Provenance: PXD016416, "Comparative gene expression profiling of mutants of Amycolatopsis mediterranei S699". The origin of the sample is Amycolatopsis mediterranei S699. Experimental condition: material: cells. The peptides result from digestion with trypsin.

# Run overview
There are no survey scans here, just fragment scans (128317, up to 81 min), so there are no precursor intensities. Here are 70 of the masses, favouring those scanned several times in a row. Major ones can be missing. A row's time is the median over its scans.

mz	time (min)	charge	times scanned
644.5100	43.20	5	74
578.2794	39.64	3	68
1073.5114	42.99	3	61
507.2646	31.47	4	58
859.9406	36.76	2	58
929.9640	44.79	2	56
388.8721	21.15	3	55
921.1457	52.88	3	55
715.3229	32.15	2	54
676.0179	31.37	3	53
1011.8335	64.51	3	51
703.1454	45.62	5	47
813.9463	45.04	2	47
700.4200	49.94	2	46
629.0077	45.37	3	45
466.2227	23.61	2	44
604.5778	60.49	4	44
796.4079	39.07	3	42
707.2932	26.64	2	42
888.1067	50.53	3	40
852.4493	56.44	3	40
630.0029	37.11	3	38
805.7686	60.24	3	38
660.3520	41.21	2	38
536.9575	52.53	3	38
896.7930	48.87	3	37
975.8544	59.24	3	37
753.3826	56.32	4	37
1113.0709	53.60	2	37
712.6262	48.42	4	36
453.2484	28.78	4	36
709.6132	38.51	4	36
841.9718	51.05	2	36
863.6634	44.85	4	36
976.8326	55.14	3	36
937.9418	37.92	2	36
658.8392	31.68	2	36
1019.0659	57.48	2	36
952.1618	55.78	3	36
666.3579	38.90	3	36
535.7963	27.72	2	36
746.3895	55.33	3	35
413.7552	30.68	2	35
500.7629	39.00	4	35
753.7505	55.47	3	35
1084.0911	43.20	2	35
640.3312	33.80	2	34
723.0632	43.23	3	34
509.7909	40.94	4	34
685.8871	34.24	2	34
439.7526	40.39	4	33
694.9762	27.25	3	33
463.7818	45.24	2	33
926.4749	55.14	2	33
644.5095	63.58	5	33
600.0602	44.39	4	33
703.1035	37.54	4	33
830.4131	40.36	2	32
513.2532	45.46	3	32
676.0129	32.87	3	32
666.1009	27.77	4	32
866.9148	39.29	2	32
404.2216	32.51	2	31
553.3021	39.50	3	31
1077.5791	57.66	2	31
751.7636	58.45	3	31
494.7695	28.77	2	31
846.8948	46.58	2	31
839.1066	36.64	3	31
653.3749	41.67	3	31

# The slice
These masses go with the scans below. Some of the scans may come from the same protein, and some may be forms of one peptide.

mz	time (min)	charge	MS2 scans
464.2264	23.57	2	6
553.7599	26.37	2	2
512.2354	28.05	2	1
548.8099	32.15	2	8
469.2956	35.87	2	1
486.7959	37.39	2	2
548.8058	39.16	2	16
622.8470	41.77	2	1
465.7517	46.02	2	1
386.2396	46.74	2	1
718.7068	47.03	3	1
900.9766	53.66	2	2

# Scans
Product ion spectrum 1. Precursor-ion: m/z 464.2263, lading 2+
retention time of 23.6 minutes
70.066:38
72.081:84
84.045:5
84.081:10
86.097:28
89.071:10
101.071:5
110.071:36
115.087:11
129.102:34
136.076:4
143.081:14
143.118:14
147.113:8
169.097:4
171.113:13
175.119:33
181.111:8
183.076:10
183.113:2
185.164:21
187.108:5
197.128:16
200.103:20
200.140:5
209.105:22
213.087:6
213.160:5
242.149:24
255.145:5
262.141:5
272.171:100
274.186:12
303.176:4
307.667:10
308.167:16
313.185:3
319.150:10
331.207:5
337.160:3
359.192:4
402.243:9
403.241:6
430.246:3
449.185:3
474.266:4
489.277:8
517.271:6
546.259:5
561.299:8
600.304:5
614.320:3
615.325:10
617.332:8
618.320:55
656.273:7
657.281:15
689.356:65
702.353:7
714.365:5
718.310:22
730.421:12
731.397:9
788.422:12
Assigned peaks:
| m/z | ion |
|---|---|
| 175.119 | y1 +R |
| 272.171 | y2 +P |
| 209.105 | b2 +HA |
| 337.160 | b3 +Q |
| 656.273 | b6 +GFD |
| 255.145 | y2-NH3 |
| 319.150 | b3-H2O |
| 181.111 | a2 |
| 70.066 | Imm-P |
| 84.045 | Imm-Q-NH3 |
| 101.071 | Imm-Q |
| 110.071 | Imm-H |
Assignment: HAQGFDPR [85%] / anything else [15%]

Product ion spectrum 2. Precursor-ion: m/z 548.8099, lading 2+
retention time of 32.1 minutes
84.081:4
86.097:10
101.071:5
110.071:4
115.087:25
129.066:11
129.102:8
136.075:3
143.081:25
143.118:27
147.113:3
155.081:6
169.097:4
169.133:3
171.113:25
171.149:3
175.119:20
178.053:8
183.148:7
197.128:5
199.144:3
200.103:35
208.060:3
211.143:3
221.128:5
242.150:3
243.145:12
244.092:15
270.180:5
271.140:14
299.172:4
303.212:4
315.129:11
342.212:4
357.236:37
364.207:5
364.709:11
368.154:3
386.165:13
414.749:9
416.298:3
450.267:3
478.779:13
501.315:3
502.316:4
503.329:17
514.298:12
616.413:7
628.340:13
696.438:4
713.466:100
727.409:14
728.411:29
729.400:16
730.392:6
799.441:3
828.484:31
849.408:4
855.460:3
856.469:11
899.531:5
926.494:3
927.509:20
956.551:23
Assigned peaks:
| m/z | ion |
|---|---|
| 175.119 | y1 +R |
| 501.315 | y5 |
| 727.409 | y7 +PE |
| 364.207 | y7++ |
| 855.460 | y9 +GA |
| 926.494 | y10 +A |
| 171.113 | b2 +AV |
| 242.150 | b3 +A |
| 299.172 | b4 +G |
| 143.118 | a2 |
| 86.097 | Imm-L/I |
Assignment: AVAGAPELAAAR [99%]

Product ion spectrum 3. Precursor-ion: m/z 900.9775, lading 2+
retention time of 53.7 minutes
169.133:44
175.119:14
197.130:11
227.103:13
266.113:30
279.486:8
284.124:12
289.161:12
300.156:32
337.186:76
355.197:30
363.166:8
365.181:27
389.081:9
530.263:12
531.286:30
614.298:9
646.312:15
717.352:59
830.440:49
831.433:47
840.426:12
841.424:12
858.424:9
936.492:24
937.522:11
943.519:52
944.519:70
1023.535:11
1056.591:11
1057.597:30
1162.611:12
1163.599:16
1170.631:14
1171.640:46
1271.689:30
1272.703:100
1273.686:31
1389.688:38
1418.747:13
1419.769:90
Assigned peaks:
| m/z | ion |
|---|---|
| 175.119 | y1 +R |
| 289.161 | y2 +N |
| 531.286 | y4 +EI |
| 646.312 | y5 +D |
| 717.352 | y6 +A |
| 830.440 | y7 +L |
| 943.519 | y8 +L |
| 1056.591 | y9 +L |
| 1170.631 | y10 +N |
| 1271.689 | y11 +T |
| 1418.747 | y12 +F |
| 284.124 | b3 +EGP |
| 530.263 | b5 +VF |
| 858.424 | b8 +TNL |
| 266.113 | b3-H2O |
| 365.181 | b4-H2O |
| 840.426 | b8-H2O |
| 841.424 | b8-NH3 |
| 300.156 | LAD internal |
| 363.166 | FTN internal |
Assignment: EGPVFTNLLLADEINR [99%]

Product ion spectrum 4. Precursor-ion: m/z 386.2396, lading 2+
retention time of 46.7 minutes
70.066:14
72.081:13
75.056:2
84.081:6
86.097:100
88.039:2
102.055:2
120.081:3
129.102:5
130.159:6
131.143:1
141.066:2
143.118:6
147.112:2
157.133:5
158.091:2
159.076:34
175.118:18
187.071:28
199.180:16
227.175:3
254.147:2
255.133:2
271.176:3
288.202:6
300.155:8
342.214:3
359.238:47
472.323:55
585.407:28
Assigned peaks:
| m/z | ion |
|---|---|
| 175.118 | y1 +R |
| 288.202 | y2 +L |
| 359.238 | y3 +A |
| 472.323 | y4 +I |
| 585.407 | y5 +L |
| 187.071 | b2 +DA |
| 300.155 | b3 +L |
| 158.091 | y1-NH3 |
| 271.176 | y2-NH3 |
| 342.214 | y3-NH3 |
| 88.039 | a1 |
| 159.076 | a2 |
| 199.180 | LI-CO internal |
| 227.175 | LI internal |
| 86.097 | Imm-L/I |
Assignment: DALIALR [98%]

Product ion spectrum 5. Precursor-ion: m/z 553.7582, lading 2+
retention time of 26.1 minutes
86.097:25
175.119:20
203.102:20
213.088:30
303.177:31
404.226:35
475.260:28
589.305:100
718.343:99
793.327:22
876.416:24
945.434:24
Assigned peaks:
| m/z | ion |
|---|---|
| 175.119 | y1 +R |
| 303.177 | y3 +GA |
| 404.226 | y4 +T |
| 475.260 | y5 +A |
| 589.305 | y6 +N |
| 718.343 | y7 +E |
| 876.416 | y9 +GT |
| 945.434 | y10-H2O |
| 213.088 | b2-H2O |
| 203.102 | a2 |
Assignment: [Acetyl]-TSGTENATGAR [99%]

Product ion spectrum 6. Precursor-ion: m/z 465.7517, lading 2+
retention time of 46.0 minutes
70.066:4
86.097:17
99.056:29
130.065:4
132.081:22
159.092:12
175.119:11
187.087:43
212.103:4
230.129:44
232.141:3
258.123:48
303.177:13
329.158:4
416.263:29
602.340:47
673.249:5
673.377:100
Assigned peaks:
| m/z | ion |
|---|---|
| 175.119 | y1 +R |
| 232.141 | y2 +G |
| 303.177 | y3 +A |
| 416.263 | y4 +L |
| 602.340 | y5 +W |
| 673.377 | y6 +A |
| 258.123 | b2 +AW |
| 329.158 | b3 +A |
| 230.129 | a2 |
| 86.097 | Imm-L/I |
| 159.092 | Imm-W |
Assignment: AWAWLAGR [99%]

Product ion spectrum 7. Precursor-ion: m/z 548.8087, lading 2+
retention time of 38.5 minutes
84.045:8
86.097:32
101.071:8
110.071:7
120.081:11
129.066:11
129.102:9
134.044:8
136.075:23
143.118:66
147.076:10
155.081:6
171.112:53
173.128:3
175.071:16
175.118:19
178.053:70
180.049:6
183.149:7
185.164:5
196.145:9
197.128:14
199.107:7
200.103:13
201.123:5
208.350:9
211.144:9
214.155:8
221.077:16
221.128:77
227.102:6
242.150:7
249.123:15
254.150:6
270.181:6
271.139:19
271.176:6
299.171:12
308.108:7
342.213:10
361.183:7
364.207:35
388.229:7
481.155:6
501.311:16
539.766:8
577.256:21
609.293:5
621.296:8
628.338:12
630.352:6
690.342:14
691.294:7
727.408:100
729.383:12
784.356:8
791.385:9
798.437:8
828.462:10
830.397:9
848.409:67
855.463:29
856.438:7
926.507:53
The same precursor as scan 2, but 6 min later. Recurring here: scan 2's b3, b4, y1, y5, y7, y7++, y9 and y10.
Assigned peaks:
| m/z | ion |
|---|---|
| 175.118 | y1 +R |
| 388.229 | y4 +AAA |
| 501.311 | y5 +L |
| 630.352 | y6 +E |
| 727.408 | y7 +P |
| 364.207 | y7++ |
| 798.437 | y8 +A |
| 855.463 | y9 +G |
| 926.507 | y10 +A |
| 171.112 | b2 +AV |
| 242.150 | b3 +A |
| 299.171 | b4 +G |
| 143.118 | a2 |
| 214.155 | a3 |
| 271.176 | a4 |
| 101.071 | AG-CO internal |
| 129.066 | AG internal |
| 199.107 | PE-CO internal |
| 200.103 | AGA internal |
| 227.102 | PE internal |
| 84.045 | Imm-E-H2O |
| 86.097 | Imm-L/I |
Assignment: AVAGAPELAAAR [99%]

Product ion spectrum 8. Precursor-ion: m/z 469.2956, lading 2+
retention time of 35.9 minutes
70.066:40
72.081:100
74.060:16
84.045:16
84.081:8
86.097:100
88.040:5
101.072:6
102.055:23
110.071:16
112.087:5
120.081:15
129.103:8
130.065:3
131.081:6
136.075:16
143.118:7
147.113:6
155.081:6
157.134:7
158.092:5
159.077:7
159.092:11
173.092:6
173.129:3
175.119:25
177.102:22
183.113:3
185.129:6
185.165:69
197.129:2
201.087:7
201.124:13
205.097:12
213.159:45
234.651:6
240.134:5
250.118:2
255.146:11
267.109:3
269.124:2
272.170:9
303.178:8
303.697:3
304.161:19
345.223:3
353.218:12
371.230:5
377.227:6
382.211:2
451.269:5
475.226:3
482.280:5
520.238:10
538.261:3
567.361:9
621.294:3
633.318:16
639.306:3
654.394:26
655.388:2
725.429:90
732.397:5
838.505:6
Assigned peaks:
| m/z | ion |
|---|---|
| 175.119 | y1 +R |
| 272.170 | y2 +P |
| 234.651 | y4++ +PV |
| 654.394 | y6 +SV |
| 725.429 | y7 +A |
| 838.505 | y8 +L |
| 213.159 | b2 +VL |
| 371.230 | b4 +AS |
| 567.361 | b6 +VP |
| 158.092 | y1-NH3 |
| 255.146 | y2-NH3 |
| 451.269 | y4-NH3 |
| 353.218 | b4-H2O |
| 185.165 | a2 |
| 131.081 | AS-CO internal |
| 157.134 | LA-CO internal |
| 159.077 | AS internal |
| 185.129 | LA internal |
| 197.129 | VP internal |
| 70.066 | Imm-P |
| 72.081 | Imm-V |
| 86.097 | Imm-L/I |
| 112.087 | Imm-R-NH3 |
Assignment: VLASVPVPR [99%]

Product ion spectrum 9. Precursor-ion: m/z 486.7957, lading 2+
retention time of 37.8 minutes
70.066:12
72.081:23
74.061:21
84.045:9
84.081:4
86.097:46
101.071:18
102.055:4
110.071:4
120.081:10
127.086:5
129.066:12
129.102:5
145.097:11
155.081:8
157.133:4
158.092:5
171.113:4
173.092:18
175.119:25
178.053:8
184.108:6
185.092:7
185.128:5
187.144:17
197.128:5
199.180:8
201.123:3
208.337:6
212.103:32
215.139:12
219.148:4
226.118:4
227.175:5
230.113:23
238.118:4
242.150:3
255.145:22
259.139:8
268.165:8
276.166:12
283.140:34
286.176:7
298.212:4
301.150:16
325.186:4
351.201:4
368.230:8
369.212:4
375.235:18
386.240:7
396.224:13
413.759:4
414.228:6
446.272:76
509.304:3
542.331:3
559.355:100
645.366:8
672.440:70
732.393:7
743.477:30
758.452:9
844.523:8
Assigned peaks:
| m/z | ion |
|---|---|
| 175.119 | y1 +R |
| 276.166 | y2 +T |
| 375.235 | y3 +V |
| 446.272 | y4 +A |
| 559.355 | y5 +L |
| 672.440 | y6 +L |
| 743.477 | y7 +A |
| 844.523 | y8 +T |
| 129.066 | b2 +GA |
| 230.113 | b3 +T |
| 301.150 | b4 +A |
| 158.092 | y1-NH3 |
| 259.139 | y2-NH3 |
| 542.331 | y5-NH3 |
| 413.759 | y8-H2O++ |
| 212.103 | b3-H2O |
| 283.140 | b4-H2O |
| 396.224 | b5-H2O |
| 509.304 | b6-H2O |
| 101.071 | a2 |
| 145.097 | AT-CO internal |
| 155.081 | AT-H2O internal |
| 157.133 | AL-CO internal |
| 171.113 | AV internal |
| 173.092 | AT internal |
| 185.128 | AL internal |
| 199.180 | LL-CO internal |
| 201.123 | VT internal |
| 227.175 | LL internal |
| 268.165 | TAL-H2O internal |
| 286.176 | TAL internal |
| 298.212 | ALL internal |
| 72.081 | Imm-V |
| 74.061 | Imm-T |
| 86.097 | Imm-L/I |
Assignment: GATALLAVTR [99%]

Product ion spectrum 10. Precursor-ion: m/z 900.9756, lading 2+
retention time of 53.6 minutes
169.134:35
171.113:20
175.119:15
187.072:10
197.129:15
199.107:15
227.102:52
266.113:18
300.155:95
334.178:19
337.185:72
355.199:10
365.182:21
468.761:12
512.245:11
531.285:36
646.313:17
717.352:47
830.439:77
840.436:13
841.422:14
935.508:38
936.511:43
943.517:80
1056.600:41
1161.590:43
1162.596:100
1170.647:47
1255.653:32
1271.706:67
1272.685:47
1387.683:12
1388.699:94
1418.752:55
Same precursor as scan 3 and at about the same time. Shared peaks include that scan's y5, y6, y7, y8, y9, y10, y11 and y12.
Assigned peaks:
| m/z | ion |
|---|---|
| 175.119 | y1 +R |
| 531.285 | y4 +EIN |
| 646.313 | y5 +D |
| 717.352 | y6 +A |
| 830.439 | y7 +L |
| 943.517 | y8 +L |
| 1056.600 | y9 +L |
| 1170.647 | y10 +N |
| 1271.706 | y11 +T |
| 1418.752 | y12 +F |
| 187.072 | b2 +EG |
| 266.113 | b3-H2O |
| 365.182 | b4-H2O |
| 512.245 | b5-H2O |
| 840.436 | b8-H2O |
| 841.422 | b8-NH3 |
| 169.134 | PV-CO internal |
| 197.129 | PV internal |
| 300.155 | LAD internal |
Assignment: EGPVFTNLLLADEINR [99%]

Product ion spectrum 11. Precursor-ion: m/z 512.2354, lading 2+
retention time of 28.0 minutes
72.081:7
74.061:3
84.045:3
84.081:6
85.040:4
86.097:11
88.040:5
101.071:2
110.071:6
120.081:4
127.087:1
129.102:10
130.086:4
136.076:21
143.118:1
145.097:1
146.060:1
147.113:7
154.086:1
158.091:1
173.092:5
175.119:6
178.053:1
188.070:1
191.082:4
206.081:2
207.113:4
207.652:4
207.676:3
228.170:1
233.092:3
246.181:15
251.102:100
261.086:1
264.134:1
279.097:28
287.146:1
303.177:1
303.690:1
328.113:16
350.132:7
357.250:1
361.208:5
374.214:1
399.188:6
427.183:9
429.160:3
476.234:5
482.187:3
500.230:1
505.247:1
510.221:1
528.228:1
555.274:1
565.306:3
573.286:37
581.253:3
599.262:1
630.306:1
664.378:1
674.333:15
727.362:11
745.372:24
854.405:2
Assigned peaks:
| m/z | ion |
|---|---|
| 147.113 | y1 +K |
| 246.181 | y2 +V |
| 361.208 | y3 +D |
| 476.234 | y4 +D |
| 573.286 | y5 +P |
| 287.146 | y5++ |
| 674.333 | y6 +T |
| 745.372 | y7 +A |
| 279.097 | b2 +DY |
| 350.132 | b3 +A |
| 129.102 | y1-H2O |
| 130.086 | y1-NH3 |
| 228.170 | y2-H2O |
| 555.274 | y5-H2O |
| 727.362 | y7-H2O |
| 261.086 | b2-H2O |
| 88.040 | a1 |
| 251.102 | a2 |
| 145.097 | AT-CO internal |
| 173.092 | AT internal |
| 328.113 | PDD internal |
| 427.183 | PDDV internal |
| 429.160 | TPDD internal |
| 72.081 | Imm-V |
| 74.061 | Imm-T |
| 84.081 | Imm-K-NH3 |
| 136.076 | Imm-Y |
Assignment: DYATPDDVK [99%]

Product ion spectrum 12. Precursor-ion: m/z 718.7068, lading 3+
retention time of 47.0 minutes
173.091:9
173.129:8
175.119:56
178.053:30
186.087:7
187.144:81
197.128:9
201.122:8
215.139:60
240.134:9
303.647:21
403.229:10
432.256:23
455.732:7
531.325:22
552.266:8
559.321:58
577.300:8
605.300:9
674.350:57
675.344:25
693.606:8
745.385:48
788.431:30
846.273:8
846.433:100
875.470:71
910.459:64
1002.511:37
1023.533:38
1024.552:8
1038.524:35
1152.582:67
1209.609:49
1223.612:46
Assigned peaks:
| m/z | ion |
|---|---|
| 175.119 | y1 +R |
| 403.229 | y3 +LD |
| 559.321 | y5 +GV |
| 674.350 | y6 +D |
| 745.385 | y7 +A |
| 846.433 | y8 +T |
| 1002.511 | y10 +GV |
| 910.459 | b8 |
| 455.732 | b8++ |
| 1023.533 | b9 +L |
| 1152.582 | b10 +E |
| 1209.609 | b11 +G |
| 605.300 | b11++ |
| 201.122 | a2 |
| 173.091 | TA internal |
Assignment: LDVRPEAELEGVTADGVLDR [99%]

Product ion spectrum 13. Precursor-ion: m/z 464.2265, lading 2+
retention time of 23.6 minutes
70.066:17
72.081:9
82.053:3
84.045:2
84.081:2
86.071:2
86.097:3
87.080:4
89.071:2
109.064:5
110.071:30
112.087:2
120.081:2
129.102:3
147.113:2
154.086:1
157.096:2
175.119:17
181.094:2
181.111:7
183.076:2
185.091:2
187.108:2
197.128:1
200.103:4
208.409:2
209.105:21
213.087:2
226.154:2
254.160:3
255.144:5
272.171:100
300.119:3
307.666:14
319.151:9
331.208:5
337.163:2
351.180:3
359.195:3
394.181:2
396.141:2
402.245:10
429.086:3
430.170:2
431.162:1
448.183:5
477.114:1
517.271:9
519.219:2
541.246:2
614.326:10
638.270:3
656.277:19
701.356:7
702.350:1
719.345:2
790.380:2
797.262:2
The same precursor as scan 1 and at about the same time. The peaks in common include scan 1's b2, b3, b6, y1 and y2.
Assigned peaks:
| m/z | ion |
|---|---|
| 175.119 | y1 +R |
| 272.171 | y2 +P |
| 719.345 | y6 |
| 790.380 | y7 +A |
| 209.105 | b2 +HA |
| 337.163 | b3 +Q |
| 394.181 | b4 +G |
| 541.246 | b5 +F |
| 656.277 | b6 +D |
| 254.160 | y2-H2O |
| 255.144 | y2-NH3 |
| 319.151 | b3-H2O |
| 638.270 | b6-H2O |
| 181.111 | a2 |
| 185.091 | DP-CO internal |
| 200.103 | AQ internal |
| 213.087 | DP internal |
| 448.183 | QGFD internal |
| 70.066 | Imm-P |
| 84.045 | Imm-Q-NH3 |
| 110.071 | Imm-H |
| 112.087 | Imm-R-NH3 |
| 120.081 | Imm-F |
Assignment: HAQGFDPR [99%]

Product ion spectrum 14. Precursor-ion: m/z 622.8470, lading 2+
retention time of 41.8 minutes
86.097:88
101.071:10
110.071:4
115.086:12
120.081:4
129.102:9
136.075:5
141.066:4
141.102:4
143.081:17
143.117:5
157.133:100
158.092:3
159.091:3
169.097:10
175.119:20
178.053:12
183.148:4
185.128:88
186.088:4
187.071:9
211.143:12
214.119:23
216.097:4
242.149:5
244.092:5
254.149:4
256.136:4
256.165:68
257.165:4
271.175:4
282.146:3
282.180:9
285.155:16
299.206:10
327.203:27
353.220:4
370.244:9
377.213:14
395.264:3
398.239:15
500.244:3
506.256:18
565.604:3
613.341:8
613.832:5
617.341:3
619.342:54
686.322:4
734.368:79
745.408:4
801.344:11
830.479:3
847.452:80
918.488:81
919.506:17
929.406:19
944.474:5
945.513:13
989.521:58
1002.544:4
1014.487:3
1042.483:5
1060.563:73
Assigned peaks:
| m/z | ion |
|---|---|
| 175.119 | y1 +R |
| 377.213 | y3 +TT |
| 506.256 | y4 +E |
| 619.342 | y5 +L |
| 734.368 | y6 +D |
| 847.452 | y7 +L |
| 918.488 | y8 +A |
| 989.521 | y9 +A |
| 1060.563 | y10 +A |
| 185.128 | b2 +AL |
| 256.165 | b3 +A |
| 327.203 | b4 +A |
| 398.239 | b5 +A |
| 158.092 | y1-NH3 |
| 157.133 | a2 |
| 299.206 | a4 |
| 370.244 | a5 |
| 115.086 | AA-CO internal |
| 143.081 | AA internal |
| 214.119 | AAA internal |
| 86.097 | Imm-L/I |
Assignment: ALAAALDLETTR [99%]

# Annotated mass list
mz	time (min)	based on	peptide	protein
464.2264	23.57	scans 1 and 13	HAQGFDPR	MoxR-like ATPase (A0A9R0NS95)
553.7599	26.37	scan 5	[Acetyl]-TSGTENATGAR	MoxR-like ATPase (A0A9R0NS95)
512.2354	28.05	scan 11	DYATPDDVK	MoxR-like ATPase (A0A9R0NS95)
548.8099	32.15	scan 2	AVAGAPELAAAR	MoxR-like ATPase (A0A9R0NS95)
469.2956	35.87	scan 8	VLASVPVPR	MoxR-like ATPase (A0A9R0NS95)
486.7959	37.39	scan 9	GATALLAVTR	MoxR-like ATPase (A0A9R0NS95)
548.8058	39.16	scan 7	AVAGAPELAAAR	MoxR-like ATPase (A0A9R0NS95)
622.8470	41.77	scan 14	ALAAALDLETTR	MoxR-like ATPase (A0A9R0NS95)
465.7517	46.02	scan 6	AWAWLAGR	MoxR-like ATPase (A0A9R0NS95)
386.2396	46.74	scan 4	DALIALR	MoxR-like ATPase (A0A9R0NS95)
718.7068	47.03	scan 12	LDVRPEAELEGVTADGVLDR	MoxR-like ATPase (A0A9R0NS95)
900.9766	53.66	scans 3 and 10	EGPVFTNLLLADEINR	MoxR-like ATPase (A0A9R0NS95)

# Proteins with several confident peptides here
- Scans 1, 2, 3, 4, 5, 6, 7, 8, 9, 10, 11, 12, 13 and 14: 11 peptides of MoxR-like ATPase (RAM_05800, A0A9R0NS95). These scans cover residues 2-19, 62-73, 102-117, 194-201, 210-221, 258-284 and 295-323 of its 323 residues.